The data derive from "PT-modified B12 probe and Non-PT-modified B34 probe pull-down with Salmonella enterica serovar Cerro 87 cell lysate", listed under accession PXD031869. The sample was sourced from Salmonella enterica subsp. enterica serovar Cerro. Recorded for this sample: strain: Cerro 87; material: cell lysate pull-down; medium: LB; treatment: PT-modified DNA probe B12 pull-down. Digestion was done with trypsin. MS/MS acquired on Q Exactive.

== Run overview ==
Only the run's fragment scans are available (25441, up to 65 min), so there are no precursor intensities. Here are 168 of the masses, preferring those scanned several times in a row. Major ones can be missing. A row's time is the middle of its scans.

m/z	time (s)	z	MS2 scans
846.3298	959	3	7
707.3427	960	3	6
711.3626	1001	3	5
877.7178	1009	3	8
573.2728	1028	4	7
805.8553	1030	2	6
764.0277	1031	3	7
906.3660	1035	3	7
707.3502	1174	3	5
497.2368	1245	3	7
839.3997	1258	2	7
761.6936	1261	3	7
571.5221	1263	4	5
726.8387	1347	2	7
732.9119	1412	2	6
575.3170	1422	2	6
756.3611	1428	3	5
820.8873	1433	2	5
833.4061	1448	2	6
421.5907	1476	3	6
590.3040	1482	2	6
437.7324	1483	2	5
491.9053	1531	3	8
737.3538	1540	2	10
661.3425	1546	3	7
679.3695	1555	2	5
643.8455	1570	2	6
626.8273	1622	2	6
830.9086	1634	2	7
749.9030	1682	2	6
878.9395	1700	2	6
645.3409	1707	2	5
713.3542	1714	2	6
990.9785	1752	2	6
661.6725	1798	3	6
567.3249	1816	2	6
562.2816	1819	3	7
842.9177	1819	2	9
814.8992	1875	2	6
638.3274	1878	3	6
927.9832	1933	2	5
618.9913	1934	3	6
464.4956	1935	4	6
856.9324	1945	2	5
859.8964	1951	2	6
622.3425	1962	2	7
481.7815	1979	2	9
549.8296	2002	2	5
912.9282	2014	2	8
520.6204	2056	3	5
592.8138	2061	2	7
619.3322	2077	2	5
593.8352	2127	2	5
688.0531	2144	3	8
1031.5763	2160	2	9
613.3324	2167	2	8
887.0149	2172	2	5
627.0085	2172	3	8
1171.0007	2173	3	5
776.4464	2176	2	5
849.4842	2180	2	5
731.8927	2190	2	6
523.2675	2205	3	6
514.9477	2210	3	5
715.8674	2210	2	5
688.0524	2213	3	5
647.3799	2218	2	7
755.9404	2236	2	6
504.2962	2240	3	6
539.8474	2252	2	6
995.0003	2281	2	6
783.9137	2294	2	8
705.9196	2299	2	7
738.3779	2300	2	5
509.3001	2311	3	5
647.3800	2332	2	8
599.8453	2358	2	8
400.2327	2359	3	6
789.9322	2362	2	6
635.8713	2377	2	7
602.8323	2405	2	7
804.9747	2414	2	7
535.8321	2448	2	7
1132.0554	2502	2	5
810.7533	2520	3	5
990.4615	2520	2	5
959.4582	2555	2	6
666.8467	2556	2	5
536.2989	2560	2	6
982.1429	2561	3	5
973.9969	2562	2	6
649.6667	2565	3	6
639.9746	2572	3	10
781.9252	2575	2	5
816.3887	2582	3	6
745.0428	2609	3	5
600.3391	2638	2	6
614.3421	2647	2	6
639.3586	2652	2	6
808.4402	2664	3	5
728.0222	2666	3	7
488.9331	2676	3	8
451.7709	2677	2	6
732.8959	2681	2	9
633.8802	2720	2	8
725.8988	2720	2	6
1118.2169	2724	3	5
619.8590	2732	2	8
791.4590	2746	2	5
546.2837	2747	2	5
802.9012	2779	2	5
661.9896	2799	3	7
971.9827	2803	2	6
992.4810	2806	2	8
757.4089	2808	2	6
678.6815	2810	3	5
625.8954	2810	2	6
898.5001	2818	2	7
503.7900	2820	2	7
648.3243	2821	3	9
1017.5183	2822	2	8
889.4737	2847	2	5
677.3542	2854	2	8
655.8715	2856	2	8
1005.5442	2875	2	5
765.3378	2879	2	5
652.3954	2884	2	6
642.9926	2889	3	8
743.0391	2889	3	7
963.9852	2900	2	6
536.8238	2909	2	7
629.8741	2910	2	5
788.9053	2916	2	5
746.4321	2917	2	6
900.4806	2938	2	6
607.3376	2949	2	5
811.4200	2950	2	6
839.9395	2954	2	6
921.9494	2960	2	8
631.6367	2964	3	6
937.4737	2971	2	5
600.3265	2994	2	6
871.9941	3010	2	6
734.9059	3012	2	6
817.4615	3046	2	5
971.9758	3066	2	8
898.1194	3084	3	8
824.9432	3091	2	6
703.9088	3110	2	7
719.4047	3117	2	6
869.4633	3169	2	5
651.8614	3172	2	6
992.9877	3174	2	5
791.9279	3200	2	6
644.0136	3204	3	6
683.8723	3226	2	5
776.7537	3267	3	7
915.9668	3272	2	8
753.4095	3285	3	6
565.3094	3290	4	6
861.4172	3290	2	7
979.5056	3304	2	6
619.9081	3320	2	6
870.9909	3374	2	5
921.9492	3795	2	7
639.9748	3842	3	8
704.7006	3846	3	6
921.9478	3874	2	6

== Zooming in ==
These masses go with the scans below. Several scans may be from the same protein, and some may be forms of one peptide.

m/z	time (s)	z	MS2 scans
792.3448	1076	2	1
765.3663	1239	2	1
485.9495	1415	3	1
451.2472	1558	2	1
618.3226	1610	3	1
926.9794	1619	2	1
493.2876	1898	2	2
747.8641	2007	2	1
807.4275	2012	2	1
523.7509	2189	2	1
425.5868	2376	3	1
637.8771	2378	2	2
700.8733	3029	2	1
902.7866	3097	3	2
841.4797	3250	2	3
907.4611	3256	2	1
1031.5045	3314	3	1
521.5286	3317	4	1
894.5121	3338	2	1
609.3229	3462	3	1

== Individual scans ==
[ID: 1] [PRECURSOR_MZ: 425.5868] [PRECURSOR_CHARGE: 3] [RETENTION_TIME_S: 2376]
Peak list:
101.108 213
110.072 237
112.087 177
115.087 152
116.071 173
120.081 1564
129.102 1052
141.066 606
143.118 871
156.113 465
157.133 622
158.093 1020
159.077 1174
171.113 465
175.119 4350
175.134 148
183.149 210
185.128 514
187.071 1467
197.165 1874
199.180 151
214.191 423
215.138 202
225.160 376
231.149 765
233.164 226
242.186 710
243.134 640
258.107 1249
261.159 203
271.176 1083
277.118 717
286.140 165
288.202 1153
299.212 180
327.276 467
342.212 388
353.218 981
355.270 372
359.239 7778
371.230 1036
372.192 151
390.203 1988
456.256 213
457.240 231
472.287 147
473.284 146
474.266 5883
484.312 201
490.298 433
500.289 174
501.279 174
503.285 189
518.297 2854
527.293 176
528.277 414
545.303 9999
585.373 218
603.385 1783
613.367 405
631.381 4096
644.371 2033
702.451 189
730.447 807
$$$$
Ion assignments: 175.119 [y1 +R]; 288.202 [y2 +L]; 359.239 [y3 +A]; 474.266 [y4 +D]; 545.303 [y5 +A]; 644.371 [y6 +V]; 242.186 [b2 +KL]; 371.230 [b3 +E]; 518.297 [b4 +F]; 631.381 [b5 +L]; 730.447 [b6 +V]; 158.093 [y1-17]; 271.176 [y2-17]; 342.212 [y3-17]; 456.256 [y4-18]; 457.240 [y4-17]; 527.293 [y5-18]; 528.277 [y5-17]; 225.160 [b2-17]; 353.218 [b3-18]; 500.289 [b4-18]; 613.367 [b5-18]; 101.108 [a1]; 214.191 [a2]; 490.298 [a4]; 603.385 [a5]; 702.451 [a6]; 143.118 [int VA-28]; 157.133 [int AL-28]; 159.077 [int AD-28]; 171.113 [int VA]; 185.128 [int AL]; 187.071 [int AD]; 215.138 [int LE-28]; 233.164 [int FL-28]; 243.134 [int LE]; 258.107 [int ADA]; 261.159 [int FL]; 277.118 [int EF]; 286.140 [int VAD]; 372.192 [int LEF-18]; 390.203 [int LEF]; 503.285 [int LEFL]; 112.087 [imm R-17]; 120.081 [imm F]
Possible sequences:
1. KLEFLVADALR - 99%
Source protein: D-cysteine desulfhydrase (dcyD, Q8ZNT7)

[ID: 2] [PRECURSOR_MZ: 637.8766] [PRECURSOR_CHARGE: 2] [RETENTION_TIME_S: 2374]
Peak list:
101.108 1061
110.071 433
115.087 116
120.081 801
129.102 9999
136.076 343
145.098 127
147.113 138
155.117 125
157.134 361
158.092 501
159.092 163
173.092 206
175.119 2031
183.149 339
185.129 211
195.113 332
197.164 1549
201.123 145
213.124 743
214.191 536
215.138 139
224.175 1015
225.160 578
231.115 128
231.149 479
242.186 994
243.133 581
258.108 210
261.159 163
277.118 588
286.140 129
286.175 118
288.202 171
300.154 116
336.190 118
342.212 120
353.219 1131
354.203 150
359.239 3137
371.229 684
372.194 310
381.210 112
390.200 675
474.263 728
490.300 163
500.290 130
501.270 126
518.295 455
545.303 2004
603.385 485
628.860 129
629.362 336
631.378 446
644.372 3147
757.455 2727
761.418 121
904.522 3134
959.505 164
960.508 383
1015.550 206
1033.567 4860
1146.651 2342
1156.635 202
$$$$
Same neutral mass as scan 1, in a different charge state and at about the same time. Recurring here: scan 1's b4, b5, y1, y2, y3, y4, y5 and y6.
Ion assignments: 175.119 [y1 +R]; 288.202 [y2 +L]; 359.239 [y3 +A]; 474.263 [y4 +D]; 545.303 [y5 +A]; 644.372 [y6 +V]; 757.455 [y7 +L]; 904.522 [y8 +F]; 1033.567 [y9 +E]; 1146.651 [y10 +L]; 242.186 [b2 +KL]; 371.229 [b3 +E]; 518.295 [b4 +F]; 631.378 [b5 +L]; 158.092 [y1-17]; 342.212 [y3-17]; 1015.550 [y9-18]; 224.175 [b2-18]; 225.160 [b2-17]; 353.219 [b3-18]; 354.203 [b3-17]; 500.290 [b4-18]; 501.270 [b4-17]; 101.108 [a1]; 214.191 [a2]; 490.300 [a4]; 603.385 [a5]; 629.362 [p-17^2]; 157.134 [int AL-28]; 185.129 [int AL]; 215.138 [int LE-28]; 243.133 [int LE]; 258.108 [int ADA]; 261.159 [int FL]; 277.118 [int EF]; 286.140 [int VAD]; 300.154 [int DAL]; 372.194 [int LEF-18]; 390.200 [int LEF]; 120.081 [imm F]
Possible sequences:
1. KLEFLVADALR - 99%
Source protein: D-cysteine desulfhydrase (dcyD, Q8ZNT7)

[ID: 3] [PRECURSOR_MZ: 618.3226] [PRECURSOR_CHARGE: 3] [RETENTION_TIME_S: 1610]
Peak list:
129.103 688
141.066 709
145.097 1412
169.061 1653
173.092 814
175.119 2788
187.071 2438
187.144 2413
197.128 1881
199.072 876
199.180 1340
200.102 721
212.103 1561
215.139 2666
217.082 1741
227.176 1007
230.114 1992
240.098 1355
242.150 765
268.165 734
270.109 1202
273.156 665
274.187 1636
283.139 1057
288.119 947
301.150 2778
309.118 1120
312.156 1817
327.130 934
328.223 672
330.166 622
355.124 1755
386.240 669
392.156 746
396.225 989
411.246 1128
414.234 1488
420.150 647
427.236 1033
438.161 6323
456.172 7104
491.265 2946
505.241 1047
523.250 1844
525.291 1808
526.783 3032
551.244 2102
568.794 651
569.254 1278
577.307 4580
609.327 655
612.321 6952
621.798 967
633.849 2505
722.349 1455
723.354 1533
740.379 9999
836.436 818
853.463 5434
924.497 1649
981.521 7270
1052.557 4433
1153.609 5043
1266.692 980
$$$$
Ion assignments: 175.119 [y1 +R]; 274.187 [y2 +V]; 411.246 [y3 +H]; 525.291 [y4 +N]; 612.321 [y5 +S]; 740.379 [y6 +Q]; 853.463 [y7 +I]; 427.236 [y7^2]; 924.497 [y8 +A]; 981.521 [y9 +G]; 491.265 [y9^2]; 1052.557 [y10 +A]; 526.783 [y10^2]; 1153.609 [y11 +T]; 577.307 [y11^2]; 1266.692 [y12 +I]; 633.849 [y12^2]; 187.071 [b2 +EG]; 723.354 [y6-17]; 836.436 [y7-17]; 568.794 [y11-17^2]; 169.061 [b2-18]; 240.098 [b3-18]; 355.124 [b4-18]; 456.172 [b5-18]; 569.254 [b6-18]; 230.114 [a3]; 145.097 [int TA-28]; 173.092 [int TA]; 187.144 [int TL-28]; 197.128 [int TL-18]; 199.072 [int DT-18]; 199.180 [int LI-28]; 200.102 [int AGA]; 215.139 [int TL]; 217.082 [int DT]; 227.176 [int LI]; 242.150 [int IQ]; 270.109 [int ADT-18]; 288.119 [int ADT]; 301.150 [int TAGA]; 312.156 [int DTL-18]; 328.223 [int TLI]; 330.166 [int DTL]
Possible sequences:
1. EGADTLITAGAIQSNHVR - 99%
Source protein: D-cysteine desulfhydrase (dcyD, Q8ZNT7)

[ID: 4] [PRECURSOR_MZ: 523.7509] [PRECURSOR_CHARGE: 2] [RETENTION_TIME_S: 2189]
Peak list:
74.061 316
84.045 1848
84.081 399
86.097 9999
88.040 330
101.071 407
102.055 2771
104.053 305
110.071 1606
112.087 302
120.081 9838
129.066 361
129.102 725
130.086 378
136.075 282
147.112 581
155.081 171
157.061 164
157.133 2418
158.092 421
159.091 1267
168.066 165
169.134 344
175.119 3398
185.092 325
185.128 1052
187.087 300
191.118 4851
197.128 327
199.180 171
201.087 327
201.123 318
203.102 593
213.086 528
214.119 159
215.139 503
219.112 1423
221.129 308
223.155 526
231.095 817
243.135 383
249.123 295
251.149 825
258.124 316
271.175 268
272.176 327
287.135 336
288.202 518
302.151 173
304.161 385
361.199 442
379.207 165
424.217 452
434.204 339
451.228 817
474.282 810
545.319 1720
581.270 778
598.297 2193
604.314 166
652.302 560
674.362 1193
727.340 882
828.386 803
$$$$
Ion assignments: 175.119 [y1 +R]; 304.161 [y2 +E]; 451.228 [y3 +F]; 598.297 [y4 +F]; 727.340 [y5 +E]; 828.386 [y6 +T]; 219.112 [b2 +AF]; 158.092 [y1-17]; 287.135 [y2-17]; 434.204 [y3-17]; 581.270 [y4-17]; 302.151 [b3-18]; 191.118 [a2]; 203.102 [int TE-28]; 213.086 [int TE-18]; 221.129 [int FT-28]; 231.095 [int TE]; 249.123 [int FT]; 74.061 [imm T]; 84.045 [imm E-18]; 102.055 [imm E]; 112.087 [imm R-17]; 120.081 [imm F]
Possible sequences:
1. AFTEFFER - 99%
Source protein: Acyl-[acyl-carrier-protein]--UDP-N-acetylglucosamine O-acyltransferase (lpxA, P32200)

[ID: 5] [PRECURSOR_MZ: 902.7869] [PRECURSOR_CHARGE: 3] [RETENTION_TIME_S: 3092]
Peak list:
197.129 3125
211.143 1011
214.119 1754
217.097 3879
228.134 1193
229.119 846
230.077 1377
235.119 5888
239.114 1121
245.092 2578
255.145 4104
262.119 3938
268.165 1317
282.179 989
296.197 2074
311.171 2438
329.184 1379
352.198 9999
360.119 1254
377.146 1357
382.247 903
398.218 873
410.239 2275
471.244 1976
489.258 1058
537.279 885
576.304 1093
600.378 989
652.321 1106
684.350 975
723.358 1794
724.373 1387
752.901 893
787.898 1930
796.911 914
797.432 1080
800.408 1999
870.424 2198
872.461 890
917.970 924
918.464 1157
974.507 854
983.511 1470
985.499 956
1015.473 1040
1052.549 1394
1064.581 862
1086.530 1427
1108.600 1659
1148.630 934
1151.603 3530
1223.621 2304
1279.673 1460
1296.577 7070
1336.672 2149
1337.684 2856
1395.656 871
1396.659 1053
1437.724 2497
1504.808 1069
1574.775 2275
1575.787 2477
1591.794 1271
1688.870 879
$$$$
Ion assignments: 255.145 [y2 +HV]; 352.198 [y3 +P]; 489.258 [y4 +H]; 652.321 [y5 +Y]; 723.358 [y6 +A]; 870.424 [y7 +F]; 983.511 [y8 +L]; 1151.603 [y10 +PA]; 576.304 [y10^2]; 1336.672 [y13 +GGA]; 1437.724 [y14 +T]; 1574.775 [y15 +H]; 787.898 [y15^2]; 917.970 [y17^2 +FI]; 974.507 [y18^2 +L]; 262.119 [b2 +FN]; 377.146 [b3 +D]; 471.244 [y4-18]; 245.092 [b2-17]; 360.119 [b3-17]; 268.165 [int GPI]; 282.179 [int PAL]; 398.218 [int FIH]; 918.464 [y17^2 M+1]; 1337.684 [y13 M+1]; 1575.787 [y15 M+1]
Possible sequences:
1. FNDDGPILFIHTGGAPALFAYHPHV - 99%
Source protein: D-cysteine desulfhydrase (dcyD, Q8ZNT7)

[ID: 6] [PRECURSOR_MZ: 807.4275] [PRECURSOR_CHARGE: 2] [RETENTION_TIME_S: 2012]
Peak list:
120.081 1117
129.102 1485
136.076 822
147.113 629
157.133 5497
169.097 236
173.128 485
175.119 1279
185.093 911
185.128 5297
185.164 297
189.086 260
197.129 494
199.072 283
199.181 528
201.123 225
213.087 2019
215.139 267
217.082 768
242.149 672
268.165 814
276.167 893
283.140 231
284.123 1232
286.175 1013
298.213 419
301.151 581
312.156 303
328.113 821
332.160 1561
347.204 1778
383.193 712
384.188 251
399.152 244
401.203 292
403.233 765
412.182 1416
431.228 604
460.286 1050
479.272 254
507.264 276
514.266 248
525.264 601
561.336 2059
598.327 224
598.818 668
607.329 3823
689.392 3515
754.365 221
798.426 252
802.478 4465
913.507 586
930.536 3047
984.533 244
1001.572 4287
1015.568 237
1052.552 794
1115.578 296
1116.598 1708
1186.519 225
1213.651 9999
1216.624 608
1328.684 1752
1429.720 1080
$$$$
Ion assignments: 175.119 [y1 +R]; 276.167 [y2 +T]; 347.204 [y3 +A]; 460.286 [y4 +L]; 561.336 [y5 +T]; 689.392 [y6 +Q]; 802.478 [y7 +L]; 930.536 [y8 +Q]; 1001.572 [y9 +A]; 1116.598 [y10 +D]; 1213.651 [y11 +P]; 607.329 [y11^2]; 1328.684 [y12 +D]; 1429.720 [y13 +T]; 185.128 [b2 +AL]; 286.175 [b3 +T]; 401.203 [b4 +D]; 913.507 [y8-17]; 598.327 [y11-18^2]; 598.818 [y11-17^2]; 268.165 [b3-18]; 383.193 [b4-18]; 157.133 [a2]; 798.426 [p-18^2]; 185.093 [int DP-28]; 189.086 [int TD-28]; 197.129 [int LT-18]; 199.072 [int TD-18]; 213.087 [int DP]; 215.139 [int LT]; 217.082 [int TD]; 242.149 [int QL]; 284.123 [int PDA]; 328.113 [int DPD]; 399.152 [int DPDA]; 412.182 [int PDAQ]; 525.264 [int PDAQL]
Possible sequences:
1. ALTDPDAQLQTLATR - 99%
Source protein: D-cysteine desulfhydrase (dcyD, Q8ZNT7)

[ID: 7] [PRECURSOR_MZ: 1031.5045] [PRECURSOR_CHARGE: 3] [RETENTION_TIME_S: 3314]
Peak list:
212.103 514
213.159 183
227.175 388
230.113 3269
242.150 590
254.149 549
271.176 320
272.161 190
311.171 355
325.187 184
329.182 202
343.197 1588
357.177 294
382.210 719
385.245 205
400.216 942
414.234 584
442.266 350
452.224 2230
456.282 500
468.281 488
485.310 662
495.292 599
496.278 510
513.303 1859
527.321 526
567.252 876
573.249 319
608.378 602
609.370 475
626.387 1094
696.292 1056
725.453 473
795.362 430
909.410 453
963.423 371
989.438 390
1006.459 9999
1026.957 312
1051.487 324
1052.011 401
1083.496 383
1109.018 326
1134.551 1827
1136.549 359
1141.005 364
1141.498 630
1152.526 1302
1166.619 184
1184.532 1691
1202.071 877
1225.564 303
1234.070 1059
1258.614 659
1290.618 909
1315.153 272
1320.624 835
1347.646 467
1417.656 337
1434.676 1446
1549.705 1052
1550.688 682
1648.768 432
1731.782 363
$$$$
Ion assignments: none made
Possible sequences: none found

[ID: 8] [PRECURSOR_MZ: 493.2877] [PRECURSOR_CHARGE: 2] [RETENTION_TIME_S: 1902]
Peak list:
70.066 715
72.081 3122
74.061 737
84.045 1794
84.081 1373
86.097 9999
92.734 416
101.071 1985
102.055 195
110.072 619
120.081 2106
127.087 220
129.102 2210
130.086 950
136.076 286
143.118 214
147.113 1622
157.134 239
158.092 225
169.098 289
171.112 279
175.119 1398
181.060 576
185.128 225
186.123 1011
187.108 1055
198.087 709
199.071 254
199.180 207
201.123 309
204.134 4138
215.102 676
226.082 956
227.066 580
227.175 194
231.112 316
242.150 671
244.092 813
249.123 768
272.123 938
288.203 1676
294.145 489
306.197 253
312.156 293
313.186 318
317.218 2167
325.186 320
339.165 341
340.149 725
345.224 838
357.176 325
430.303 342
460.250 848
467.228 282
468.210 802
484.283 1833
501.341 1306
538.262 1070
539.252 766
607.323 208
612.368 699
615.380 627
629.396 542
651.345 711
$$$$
Ion assignments: 147.113 [y1 +K]; 204.134 [y2 +G]; 317.218 [y3 +L]; 430.303 [y4 +L]; 501.341 [y5 +A]; 629.396 [y6 +Q]; 244.092 [b2 +QD]; 357.176 [b3 +L]; 129.102 [y1-18]; 130.086 [y1-17]; 186.123 [y2-18]; 187.108 [y2-17]; 612.368 [y6-17]; 226.082 [b2-18]; 227.066 [b2-17]; 339.165 [b3-18]; 340.149 [b3-17]; 467.228 [b4-18]; 468.210 [b4-17]; 538.262 [b5-18]; 651.345 [b6-18]; 101.071 [a1]; 484.283 [p-18^2]; 143.118 [int LG-28]; 157.134 [int AL-28]; 171.112 [int LG]; 185.128 [int AL]; 199.180 [int LL-28]; 227.175 [int LL]; 242.150 [int LQ]; 313.186 [int LQA]; 84.045 [imm Q-17]; 84.081 [imm K-17]; 86.097 [imm L/I]
Possible sequences:
1. QDLQALLGK - 99%
Source protein: Macrodomain Ter protein (matP, Q8ZQ68)

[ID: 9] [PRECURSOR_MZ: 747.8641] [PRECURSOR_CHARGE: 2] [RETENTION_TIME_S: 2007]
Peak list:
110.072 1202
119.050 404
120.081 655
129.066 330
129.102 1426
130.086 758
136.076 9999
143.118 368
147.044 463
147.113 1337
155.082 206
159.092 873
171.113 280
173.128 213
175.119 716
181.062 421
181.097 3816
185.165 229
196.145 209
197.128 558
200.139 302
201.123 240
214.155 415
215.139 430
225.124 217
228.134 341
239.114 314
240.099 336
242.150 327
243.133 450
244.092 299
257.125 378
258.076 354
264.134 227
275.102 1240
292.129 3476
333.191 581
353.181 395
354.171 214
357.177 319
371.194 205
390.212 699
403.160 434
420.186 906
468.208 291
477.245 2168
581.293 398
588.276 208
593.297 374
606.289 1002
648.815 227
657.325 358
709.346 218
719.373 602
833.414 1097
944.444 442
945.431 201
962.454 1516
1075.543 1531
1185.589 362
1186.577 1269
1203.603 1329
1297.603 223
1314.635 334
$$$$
Ion assignments: 147.113 [y1 +K]; 333.191 [y2 +W]; 390.212 [y3 +G]; 477.245 [y4 +S]; 606.289 [y5 +E]; 719.373 [y6 +L]; 833.414 [y7 +N]; 962.454 [y8 +E]; 1075.543 [y9 +L]; 1203.603 [y10 +Q]; 292.129 [b2 +YQ]; 420.186 [b3 +Q]; 129.102 [y1-18]; 130.086 [y1-17]; 588.276 [y5-18]; 944.444 [y8-18]; 945.431 [y8-17]; 1185.589 [y10-18]; 1186.577 [y10-17]; 593.297 [y10-18^2]; 1314.635 [y11-17]; 657.325 [y11-18^2]; 275.102 [b2-17]; 403.160 [b3-17]; 264.134 [a2]; 200.139 [int NL-28]; 214.155 [int QL-28]; 215.139 [int LE-28]; 225.124 [int LE-18]; 228.134 [int NL]; 242.150 [int QL]; 243.133 [int LE]; 244.092 [int EN]; 257.125 [int QQ]; 353.181 [int QLE-18]; 357.177 [int LEN]; 371.194 [int QLE]; 136.076 [imm Y]; 159.092 [imm W]
Possible sequences:
1. YQQLENLESGWK - 99%
Source protein: Macrodomain Ter protein (matP, Q8ZQ68)

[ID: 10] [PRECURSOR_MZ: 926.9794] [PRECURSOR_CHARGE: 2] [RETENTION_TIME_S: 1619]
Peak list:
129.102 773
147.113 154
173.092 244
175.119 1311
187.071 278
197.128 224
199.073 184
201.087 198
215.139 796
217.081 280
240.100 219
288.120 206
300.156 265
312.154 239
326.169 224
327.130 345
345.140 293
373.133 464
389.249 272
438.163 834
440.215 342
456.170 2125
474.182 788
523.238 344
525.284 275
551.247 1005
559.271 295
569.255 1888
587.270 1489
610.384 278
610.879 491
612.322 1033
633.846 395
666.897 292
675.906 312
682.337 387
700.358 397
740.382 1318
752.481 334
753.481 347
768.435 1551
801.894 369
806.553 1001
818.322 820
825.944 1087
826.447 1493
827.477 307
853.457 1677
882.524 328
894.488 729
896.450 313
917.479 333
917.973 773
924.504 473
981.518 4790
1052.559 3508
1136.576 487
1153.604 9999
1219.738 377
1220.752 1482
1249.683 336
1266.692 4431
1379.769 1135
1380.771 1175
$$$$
The same neutral mass as scan 3, in a different charge state and at about the same time. Shared peaks include that scan's y6, y7, y8, y9, y10, y11, y12 and y12^2.
Ion assignments: 175.119 [y1 +R]; 525.284 [y4 +NHV]; 612.322 [y5 +S]; 740.382 [y6 +Q]; 853.457 [y7 +I]; 924.504 [y8 +A]; 981.518 [y9 +G]; 1052.559 [y10 +A]; 1153.604 [y11 +T]; 1266.692 [y12 +I]; 633.846 [y12^2]; 1379.769 [y13 +L]; 187.071 [b2 +EG]; 373.133 [b4 +AD]; 474.182 [b5 +T]; 587.270 [b6 +L]; 700.358 [b7 +I]; 1136.576 [y11-17]; 1249.683 [y12-17]; 240.100 [b3-18]; 456.170 [b5-18]; 569.255 [b6-18]; 682.337 [b7-18]; 345.140 [a4]; 559.271 [a6]; 917.973 [p-18^2]; 173.092 [int TA]; 197.128 [int TL-18]; 199.073 [int DT-18]; 215.139 [int TL]; 217.081 [int DT]; 288.120 [int ADT]; 1380.771 [y13 M+1]
Possible sequences:
1. EGADTLITAGAIQSNHVR - 99%
Source protein: D-cysteine desulfhydrase (dcyD, Q8ZNT7)

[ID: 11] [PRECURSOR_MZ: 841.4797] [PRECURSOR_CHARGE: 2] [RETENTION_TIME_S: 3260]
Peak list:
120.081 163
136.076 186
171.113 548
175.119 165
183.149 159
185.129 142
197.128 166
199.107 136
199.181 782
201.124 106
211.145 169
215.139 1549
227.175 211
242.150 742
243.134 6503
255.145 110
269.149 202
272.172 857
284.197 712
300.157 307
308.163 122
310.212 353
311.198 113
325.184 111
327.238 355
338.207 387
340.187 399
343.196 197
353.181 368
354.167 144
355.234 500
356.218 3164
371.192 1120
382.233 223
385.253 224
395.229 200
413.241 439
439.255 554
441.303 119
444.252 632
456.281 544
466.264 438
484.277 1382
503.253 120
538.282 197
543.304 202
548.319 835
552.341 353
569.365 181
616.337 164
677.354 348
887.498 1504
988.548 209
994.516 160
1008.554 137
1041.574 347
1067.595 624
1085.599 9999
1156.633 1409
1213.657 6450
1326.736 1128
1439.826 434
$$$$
Ion assignments: 175.119 [y1 +R]; 272.172 [y2 +P]; 385.253 [y3 +L]; 548.319 [y4 +Y]; 887.498 [y7 +PLE]; 444.252 [y7^2]; 988.548 [y8 +T]; 1085.599 [y9 +P]; 543.304 [y9^2]; 1156.633 [y10 +A]; 1213.657 [y11 +G]; 1326.736 [y12 +I]; 1439.826 [y13 +L]; 243.134 [b2 +LE]; 356.218 [b3 +L]; 255.145 [y2-17]; 1067.595 [y9-18]; 338.207 [b3-18]; 215.139 [a2]; 171.113 [int IG]; 183.149 [int PL-28]; 199.107 [int PT]; 199.181 [int LI-28]; 211.145 [int PL]; 227.175 [int LI]; 242.150 [int IGA]; 284.197 [int LIG]; 340.187 [int PLE]; 355.234 [int LIGA]; 413.241 [int ELIG]; 503.253 [int PLEY]; 616.337 [int PLEYL]; 136.076 [imm Y]
Possible sequences:
1. LELIGAPTPLEYLPR - 99%
Source protein: a variant or close relative of D-cysteine desulfhydrase (dcyD, Q8ZNT7)

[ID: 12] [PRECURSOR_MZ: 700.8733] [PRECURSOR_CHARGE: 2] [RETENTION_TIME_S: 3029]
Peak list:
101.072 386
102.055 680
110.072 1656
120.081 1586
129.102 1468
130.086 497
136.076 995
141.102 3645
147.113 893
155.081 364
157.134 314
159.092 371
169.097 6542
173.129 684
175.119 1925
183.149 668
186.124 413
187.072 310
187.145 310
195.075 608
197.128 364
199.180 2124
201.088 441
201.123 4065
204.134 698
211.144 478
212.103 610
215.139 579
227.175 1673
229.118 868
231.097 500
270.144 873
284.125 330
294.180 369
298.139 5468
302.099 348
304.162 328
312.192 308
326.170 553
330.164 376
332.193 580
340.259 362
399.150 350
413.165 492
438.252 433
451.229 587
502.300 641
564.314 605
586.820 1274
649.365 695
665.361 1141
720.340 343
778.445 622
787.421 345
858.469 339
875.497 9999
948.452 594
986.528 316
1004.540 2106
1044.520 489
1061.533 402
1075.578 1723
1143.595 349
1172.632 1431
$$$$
Ion assignments: 175.119 [y1 +R]; 304.162 [y2 +E]; 451.229 [y3 +F]; 564.314 [y4 +L]; 665.361 [y5 +T]; 778.445 [y6 +L]; 875.497 [y7 +P]; 438.252 [y7^2]; 1004.540 [y8 +E]; 1075.578 [y9 +A]; 1172.632 [y10 +P]; 586.820 [y10^2]; 229.118 [b2 +DL]; 326.170 [b3 +P]; 858.469 [y7-17]; 986.528 [y8-18]; 201.123 [a2]; 141.102 [int PA-28]; 169.097 [int PA]; 183.149 [int LP-28]; 187.145 [int LT-28]; 197.128 [int LT-18]; 201.088 [int AE]; 211.144 [int LP]; 215.139 [int LT]; 294.180 [int PLT-18]; 298.139 [int PAE]; 312.192 [int PLT]; 102.055 [imm E]; 120.081 [imm F]
Possible sequences:
1. DLPAEPLTLFER - 99%
Source protein: Pyridoxine/pyridoxamine 5'-phosphate oxidase (pdxH, Q8ZPM9)

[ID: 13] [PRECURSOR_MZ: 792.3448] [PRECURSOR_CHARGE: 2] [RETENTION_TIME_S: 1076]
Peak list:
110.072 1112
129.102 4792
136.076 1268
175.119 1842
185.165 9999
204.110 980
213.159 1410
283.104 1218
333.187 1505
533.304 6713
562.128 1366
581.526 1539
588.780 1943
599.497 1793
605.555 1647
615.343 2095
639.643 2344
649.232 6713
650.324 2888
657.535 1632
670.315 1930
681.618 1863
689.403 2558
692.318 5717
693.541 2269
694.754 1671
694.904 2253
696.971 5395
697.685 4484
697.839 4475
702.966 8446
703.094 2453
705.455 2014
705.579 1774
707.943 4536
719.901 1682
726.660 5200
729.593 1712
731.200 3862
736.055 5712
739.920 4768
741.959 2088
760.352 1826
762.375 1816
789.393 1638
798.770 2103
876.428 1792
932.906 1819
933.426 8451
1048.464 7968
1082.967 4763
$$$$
Ion assignments: none made
Possible sequences: no peptide assigned

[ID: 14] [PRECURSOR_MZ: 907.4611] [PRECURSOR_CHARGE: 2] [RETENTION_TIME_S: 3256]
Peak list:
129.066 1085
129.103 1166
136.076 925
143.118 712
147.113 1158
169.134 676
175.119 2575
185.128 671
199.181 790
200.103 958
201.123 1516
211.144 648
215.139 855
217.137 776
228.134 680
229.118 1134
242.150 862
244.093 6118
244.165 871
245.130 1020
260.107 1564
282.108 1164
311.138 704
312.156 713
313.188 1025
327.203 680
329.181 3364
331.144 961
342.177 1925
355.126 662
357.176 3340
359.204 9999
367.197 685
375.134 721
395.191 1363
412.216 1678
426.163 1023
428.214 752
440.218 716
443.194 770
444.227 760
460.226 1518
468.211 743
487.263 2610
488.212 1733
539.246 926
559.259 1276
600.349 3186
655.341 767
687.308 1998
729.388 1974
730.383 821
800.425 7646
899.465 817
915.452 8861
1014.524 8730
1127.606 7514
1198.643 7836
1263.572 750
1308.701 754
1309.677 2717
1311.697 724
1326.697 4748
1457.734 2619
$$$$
Ion assignments: 175.119 [y1 +R]; 359.204 [y3 +PS]; 487.263 [y4 +Q]; 600.349 [y5 +L]; 729.388 [y6 +E]; 800.425 [y7 +A]; 915.452 [y8 +D]; 1014.524 [y9 +V]; 1127.606 [y10 +L]; 1198.643 [y11 +A]; 1326.697 [y12 +Q]; 1457.734 [y13 +M]; 129.066 [b2 +GA]; 244.093 [b3 +D]; 357.176 [b4 +L]; 488.212 [b5 +M]; 687.308 [b7 +QA]; 899.465 [b9 +LV]; 342.177 [y3-17]; 1308.701 [y12-18]; 1309.677 [y12-17]; 655.341 [y12-17^2]; 329.181 [a4]; 460.226 [a5]; 185.128 [int AL]; 200.103 [int QA]; 201.123 [int DL-28]; 217.137 [int LM-28]; 229.118 [int DL]; 242.150 [int LQ]; 245.130 [int LM]; 260.107 [int MQ]; 313.188 [int QAL]; 331.144 [int MQA]; 444.227 [int LMQA]
Possible sequences:
1. GADLMQALVDAELQPSR - 99%
Source protein: Tyrosine--tRNA ligase (tyrS, Q7CQK7)

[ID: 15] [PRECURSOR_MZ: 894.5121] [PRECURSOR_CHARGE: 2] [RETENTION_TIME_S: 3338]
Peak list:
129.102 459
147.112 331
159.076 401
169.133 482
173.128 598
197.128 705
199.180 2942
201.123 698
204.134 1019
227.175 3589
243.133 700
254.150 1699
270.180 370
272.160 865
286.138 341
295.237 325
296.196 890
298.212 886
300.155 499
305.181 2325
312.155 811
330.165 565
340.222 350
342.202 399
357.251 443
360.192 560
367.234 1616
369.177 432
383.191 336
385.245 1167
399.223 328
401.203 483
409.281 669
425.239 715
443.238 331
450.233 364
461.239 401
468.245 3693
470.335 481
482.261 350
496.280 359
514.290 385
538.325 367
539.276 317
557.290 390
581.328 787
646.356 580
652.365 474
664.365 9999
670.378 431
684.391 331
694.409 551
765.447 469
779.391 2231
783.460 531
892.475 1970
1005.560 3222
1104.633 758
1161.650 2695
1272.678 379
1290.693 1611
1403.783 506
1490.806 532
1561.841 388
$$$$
Ion assignments: 147.112 [y1 +K]; 204.134 [y2 +G]; 305.181 [y3 +T]; 468.245 [y4 +Y]; 664.365 [y6 +PV]; 779.391 [y7 +D]; 892.475 [y8 +L]; 1005.560 [y9 +L]; 1104.633 [y10 +V]; 1161.650 [y11 +G]; 581.328 [y11^2]; 1290.693 [y12 +E]; 1403.783 [y13 +L]; 1490.806 [y14 +S]; 1561.841 [y15 +A]; 227.175 [b2 +LL]; 298.212 [b3 +A]; 385.245 [b4 +S]; 684.391 [b7 +LEG]; 783.460 [b8 +V]; 129.102 [y1-18]; 450.233 [y4-18]; 646.356 [y6-18]; 1272.678 [y12-18]; 367.234 [b4-18]; 765.447 [b8-18]; 199.180 [a2]; 357.251 [a4]; 159.076 [int AS]; 169.133 [int PV-28]; 173.128 [int SL-28]; 197.128 [int PV]; 201.123 [int SL]; 243.133 [int LE]; 254.150 [int LAS-18]; 270.180 [int GVL]; 272.160 [int LAS]; 286.138 [int EGV]; 300.155 [int LEG]; 312.155 [int DPV]; 330.165 [int SLE]; 342.202 [int LLD]; 360.192 [int PVY]; 399.223 [int LEGV]; 401.203 [int ASLE]; 425.239 [int LDPV]; 461.239 [int PVYT]
Possible sequences:
1. LLASLEGVLLDPVYTGK - 99%
Source protein: D-cysteine desulfhydrase (dcyD, Q8ZNT7)

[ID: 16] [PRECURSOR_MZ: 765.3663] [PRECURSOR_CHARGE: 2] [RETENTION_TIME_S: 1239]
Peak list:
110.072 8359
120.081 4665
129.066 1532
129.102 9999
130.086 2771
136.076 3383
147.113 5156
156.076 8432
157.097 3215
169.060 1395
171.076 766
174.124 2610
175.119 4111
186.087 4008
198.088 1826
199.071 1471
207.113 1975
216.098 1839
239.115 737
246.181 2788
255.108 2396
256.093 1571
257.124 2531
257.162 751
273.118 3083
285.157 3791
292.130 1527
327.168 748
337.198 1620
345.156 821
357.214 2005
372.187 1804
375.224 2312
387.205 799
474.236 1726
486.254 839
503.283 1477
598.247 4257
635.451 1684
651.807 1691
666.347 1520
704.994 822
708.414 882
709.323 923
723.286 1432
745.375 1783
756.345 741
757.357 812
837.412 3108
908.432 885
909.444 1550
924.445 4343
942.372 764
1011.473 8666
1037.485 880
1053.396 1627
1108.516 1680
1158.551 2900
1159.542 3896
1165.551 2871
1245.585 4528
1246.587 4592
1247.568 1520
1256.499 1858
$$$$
Ion assignments: 147.113 [y1 +K]; 246.181 [y2 +V]; 375.224 [y3 +E]; 503.283 [y4 +Q]; 666.347 [y5 +Y]; 837.412 [y7 +GN]; 924.445 [y8 +S]; 1011.473 [y9 +S]; 1158.551 [y10 +F]; 1245.585 [y11 +S]; 157.097 [b2 +VG]; 285.157 [b3 +Q]; 372.187 [b4 +S]; 130.086 [y1-17]; 357.214 [y3-18]; 486.254 [y4-17]; 129.102 [a2]; 257.162 [a3]; 186.087 [int GQ]; 198.088 [int QS-18]; 216.098 [int QS]; 255.108 [int GQS-18]; 273.118 [int GQS]; 292.130 [int YQ]; 120.081 [imm F]; 136.076 [imm Y]; 1246.587 [y11 M+1]
Possible sequences:
1. VGQSFSSGNYQEVK - 99%
Source protein: Sensor protein BasS (basS, P36557)

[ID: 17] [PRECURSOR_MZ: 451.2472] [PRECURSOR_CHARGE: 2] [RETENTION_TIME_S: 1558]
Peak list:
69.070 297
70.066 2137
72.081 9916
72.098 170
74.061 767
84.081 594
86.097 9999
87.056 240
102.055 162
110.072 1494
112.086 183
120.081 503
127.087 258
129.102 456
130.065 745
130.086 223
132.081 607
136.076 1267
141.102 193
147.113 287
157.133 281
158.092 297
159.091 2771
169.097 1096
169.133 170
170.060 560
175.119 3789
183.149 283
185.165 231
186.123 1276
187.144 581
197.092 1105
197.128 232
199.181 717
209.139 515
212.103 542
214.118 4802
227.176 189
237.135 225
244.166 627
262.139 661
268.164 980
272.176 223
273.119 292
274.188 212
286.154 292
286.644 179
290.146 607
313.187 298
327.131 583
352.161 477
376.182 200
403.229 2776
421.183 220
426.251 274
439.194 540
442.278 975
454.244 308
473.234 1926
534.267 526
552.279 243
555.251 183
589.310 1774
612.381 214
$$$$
Ion assignments: 175.119 [y1 +R]; 290.146 [y2 +D]; 403.229 [y3 +I]; 589.310 [y4 +W]; 214.118 [b2 +VN]; 313.187 [b3 +V]; 158.092 [y1-17]; 273.119 [y2-17]; 286.154 [y4-18^2]; 286.644 [y4-17^2]; 197.092 [b2-17]; 186.123 [a2]; 72.081 [imm V]; 86.097 [imm L/I]; 87.056 [imm N]; 112.086 [imm R-17]; 159.091 [imm W]
Possible sequences:
1. VNVWIDR - 95%
Source protein: Macrodomain Ter protein (matP, Q8ZQ68)

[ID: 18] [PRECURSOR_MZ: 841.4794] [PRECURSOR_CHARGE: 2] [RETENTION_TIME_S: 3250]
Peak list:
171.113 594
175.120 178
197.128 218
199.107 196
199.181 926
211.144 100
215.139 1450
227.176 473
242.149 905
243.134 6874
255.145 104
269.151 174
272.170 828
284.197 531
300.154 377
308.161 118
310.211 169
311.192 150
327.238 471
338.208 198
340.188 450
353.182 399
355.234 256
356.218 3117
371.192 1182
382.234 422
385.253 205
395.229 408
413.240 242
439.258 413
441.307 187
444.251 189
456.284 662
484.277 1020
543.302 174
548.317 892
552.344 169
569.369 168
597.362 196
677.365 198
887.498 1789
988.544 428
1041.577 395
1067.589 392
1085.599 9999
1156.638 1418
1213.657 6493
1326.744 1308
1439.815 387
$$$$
The same precursor as scan 11 and at about the same time. Recurring here: scan 11's y7^2, y8, y9, y9^2, y10, y11, y12 and y13.
Ion assignments: 175.120 [y1 +R]; 272.170 [y2 +P]; 385.253 [y3 +L]; 548.317 [y4 +Y]; 677.365 [y5 +E]; 887.498 [y7 +PL]; 444.251 [y7^2]; 988.544 [y8 +T]; 1085.599 [y9 +P]; 543.302 [y9^2]; 1156.638 [y10 +A]; 1213.657 [y11 +G]; 1326.744 [y12 +I]; 1439.815 [y13 +L]; 243.134 [b2 +LE]; 356.218 [b3 +L]; 597.362 [b6 +IGA]; 255.145 [y2-17]; 1067.589 [y9-18]; 338.208 [b3-18]; 215.139 [a2]; 569.369 [a6]; 171.113 [int IG]; 199.107 [int PT]; 199.181 [int LI-28]; 211.144 [int PL]; 227.176 [int LI]; 242.149 [int IGA]; 284.197 [int LIG]; 340.188 [int PLE]; 355.234 [int LIGA]; 413.240 [int ELIG]
Possible sequences:
1. LELIGAPTPLEYLPR - 99%
Source protein: a variant or close relative of D-cysteine desulfhydrase (dcyD, Q8ZNT7)

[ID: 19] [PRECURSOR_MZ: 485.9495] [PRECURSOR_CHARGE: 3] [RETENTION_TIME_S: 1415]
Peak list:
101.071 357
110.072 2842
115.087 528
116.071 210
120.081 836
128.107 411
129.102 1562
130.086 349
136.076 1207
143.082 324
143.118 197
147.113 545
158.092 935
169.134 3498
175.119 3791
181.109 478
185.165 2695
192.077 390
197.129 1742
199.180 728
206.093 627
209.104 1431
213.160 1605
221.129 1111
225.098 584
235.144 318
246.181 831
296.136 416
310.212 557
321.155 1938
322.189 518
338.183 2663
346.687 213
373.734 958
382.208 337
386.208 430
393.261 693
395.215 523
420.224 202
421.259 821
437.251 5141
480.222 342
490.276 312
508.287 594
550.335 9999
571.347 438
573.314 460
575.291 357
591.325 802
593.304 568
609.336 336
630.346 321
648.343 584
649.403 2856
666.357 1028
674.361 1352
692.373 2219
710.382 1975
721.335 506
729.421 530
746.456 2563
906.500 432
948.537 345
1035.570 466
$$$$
Ion assignments: none made
Possible sequences: unidentified

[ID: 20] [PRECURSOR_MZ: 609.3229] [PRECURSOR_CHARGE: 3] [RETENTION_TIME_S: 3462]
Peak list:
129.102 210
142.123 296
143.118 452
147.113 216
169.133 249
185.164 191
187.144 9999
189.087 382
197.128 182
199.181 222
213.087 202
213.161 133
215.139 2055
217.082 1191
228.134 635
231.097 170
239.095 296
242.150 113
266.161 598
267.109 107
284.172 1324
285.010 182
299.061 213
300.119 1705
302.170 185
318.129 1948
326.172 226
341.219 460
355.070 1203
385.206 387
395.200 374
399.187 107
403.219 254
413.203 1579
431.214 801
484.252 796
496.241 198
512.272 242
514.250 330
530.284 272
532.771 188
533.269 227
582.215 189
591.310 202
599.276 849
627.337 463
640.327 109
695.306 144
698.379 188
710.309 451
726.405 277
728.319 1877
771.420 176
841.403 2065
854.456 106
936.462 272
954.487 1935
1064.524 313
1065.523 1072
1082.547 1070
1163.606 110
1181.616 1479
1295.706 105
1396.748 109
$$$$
Ion assignments: 147.113 [y1 +K]; 284.172 [y2 +H]; 484.252 [y4 +AE]; 599.276 [y5 +D]; 728.319 [y6 +E]; 841.403 [y7 +I]; 954.487 [y8 +L]; 1082.547 [y9 +Q]; 1181.616 [y10 +V]; 591.310 [y10^2]; 698.379 [y12^2 +TI]; 215.139 [b2 +TL]; 302.170 [b3 +S]; 431.214 [b4 +E]; 129.102 [y1-18]; 266.161 [y2-18]; 395.200 [y3-18]; 710.309 [y6-18]; 1065.523 [y9-17]; 532.771 [y9-18^2]; 533.269 [y9-17^2]; 1163.606 [y10-18]; 197.128 [b2-18]; 413.203 [b4-18]; 514.250 [b5-18]; 627.337 [b6-18]; 726.405 [b7-18]; 854.456 [b8-18]; 187.144 [a2]; 403.219 [a4]; 185.164 [int IV-28]; 189.087 [int SE-28]; 213.087 [int ET-18]; 213.161 [int IV]; 217.082 [int SE]; 228.134 [int VQ]; 231.097 [int ET]; 242.150 [int QL]; 267.109 [int EH]; 300.119 [int SET-18]; 318.129 [int SET]; 341.219 [int IVQ]
Possible sequences:
1. TLSETIVQLIEDAEHK - 99%
Source protein: Macrodomain Ter protein (matP, Q8ZQ68)

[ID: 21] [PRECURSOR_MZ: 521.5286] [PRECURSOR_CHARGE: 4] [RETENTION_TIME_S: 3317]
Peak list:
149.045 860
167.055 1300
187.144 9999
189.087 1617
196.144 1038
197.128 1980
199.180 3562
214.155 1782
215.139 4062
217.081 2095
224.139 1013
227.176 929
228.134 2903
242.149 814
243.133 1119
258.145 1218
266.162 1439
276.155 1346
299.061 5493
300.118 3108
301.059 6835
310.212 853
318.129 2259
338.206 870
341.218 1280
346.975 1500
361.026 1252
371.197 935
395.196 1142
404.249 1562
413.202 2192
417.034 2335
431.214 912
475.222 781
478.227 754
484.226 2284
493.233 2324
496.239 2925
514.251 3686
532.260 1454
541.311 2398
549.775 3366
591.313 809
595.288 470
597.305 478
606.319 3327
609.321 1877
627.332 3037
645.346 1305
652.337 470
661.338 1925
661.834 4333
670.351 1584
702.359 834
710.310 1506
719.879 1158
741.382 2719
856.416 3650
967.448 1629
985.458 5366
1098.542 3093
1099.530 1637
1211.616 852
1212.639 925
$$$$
Against scan 20, this peptide measures about 257.14 Da heavier. The peaks in common include scan 20's b2 and b4. Shifted by that mass: scan 20's y1 to 404.249 (y3 here), y2 to 541.311 (y4 here), y4 to 741.382 (y6 here), y5 to 856.416 (y7 here), y6 to 985.458 (y8 here).
Ion assignments: 276.155 [y2 +EK]; 404.249 [y3 +K]; 541.311 [y4 +H]; 670.351 [y5 +E]; 741.382 [y6 +A]; 371.197 [y6^2]; 856.416 [y7 +D]; 985.458 [y8 +E]; 493.233 [y8^2]; 1098.542 [y9 +I]; 549.775 [y9^2]; 1211.616 [y10 +L]; 606.319 [y10^2]; 719.879 [y12^2 +VQ]; 215.139 [b2 +TL]; 431.214 [b4 +SE]; 532.260 [b5 +T]; 645.346 [b6 +I]; 258.145 [y2-18]; 652.337 [y5-18]; 967.448 [y8-18]; 484.226 [y8-18^2]; 597.305 [y10-18^2]; 661.338 [y11-18^2]; 661.834 [y11-17^2]; 197.128 [b2-18]; 413.202 [b4-18]; 514.251 [b5-18]; 627.332 [b6-18]; 187.144 [a2]; 189.087 [int SE-28]; 199.180 [int LI-28]; 214.155 [int QL-28]; 217.081 [int SE]; 227.176 [int LI]; 228.134 [int VQ]; 242.149 [int QL]; 243.133 [int IE]; 266.162 [int HK]; 300.118 [int SET-18]; 318.129 [int SET]; 341.218 [int IVQ]
Possible sequences:
1. TLSETIVQLIEDAEHKEK - 99%
Source protein: Macrodomain Ter protein (matP, Q8ZQ68)

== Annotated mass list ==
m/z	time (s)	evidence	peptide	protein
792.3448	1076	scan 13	not assigned	-
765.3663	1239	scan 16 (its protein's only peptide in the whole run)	VGQSFSSGNYQEVK	basS (rests on one peptide)
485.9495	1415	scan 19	not assigned	-
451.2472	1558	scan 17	VNVWIDR	matP
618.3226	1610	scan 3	EGADTLITAGAIQSNHVR	dcyD
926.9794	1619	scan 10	EGADTLITAGAIQSNHVR	dcyD
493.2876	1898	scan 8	QDLQALLGK	matP
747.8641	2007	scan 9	YQQLENLESGWK	matP
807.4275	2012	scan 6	ALTDPDAQLQTLATR	dcyD
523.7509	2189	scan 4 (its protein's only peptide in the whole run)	AFTEFFER	lpxA (rests on one peptide)
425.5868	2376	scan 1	KLEFLVADALR	dcyD
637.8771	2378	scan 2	KLEFLVADALR	dcyD
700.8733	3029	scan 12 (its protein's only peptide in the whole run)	DLPAEPLTLFER	pdxH (rests on one peptide)
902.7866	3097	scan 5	FNDDGPILFIHTGGAPALFAYHPHV	dcyD
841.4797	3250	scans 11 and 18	LELIGAPTPLEYLPR	a variant or close relative of dcyD
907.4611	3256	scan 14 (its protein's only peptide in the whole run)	GADLMQALVDAELQPSR	tyrS (rests on one peptide)
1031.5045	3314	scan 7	not assigned	-
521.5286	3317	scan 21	TLSETIVQLIEDAEHKEK	matP
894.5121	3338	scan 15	LLASLEGVLLDPVYTGK	dcyD
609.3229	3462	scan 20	TLSETIVQLIEDAEHK	matP

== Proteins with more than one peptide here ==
- Scans 1, 2, 3, 5, 6, 10, 11, 15 and 18: 6 peptides of D-cysteine desulfhydrase (dcyD, Q8ZNT7) or of its close relatives.
- Scans 8, 9, 17, 20 and 21: 5 peptides of Macrodomain Ter protein (matP, Q8ZQ68). These scans cover residues 3-14, 54-60, 114-131 and 141-149 of its 150 residues.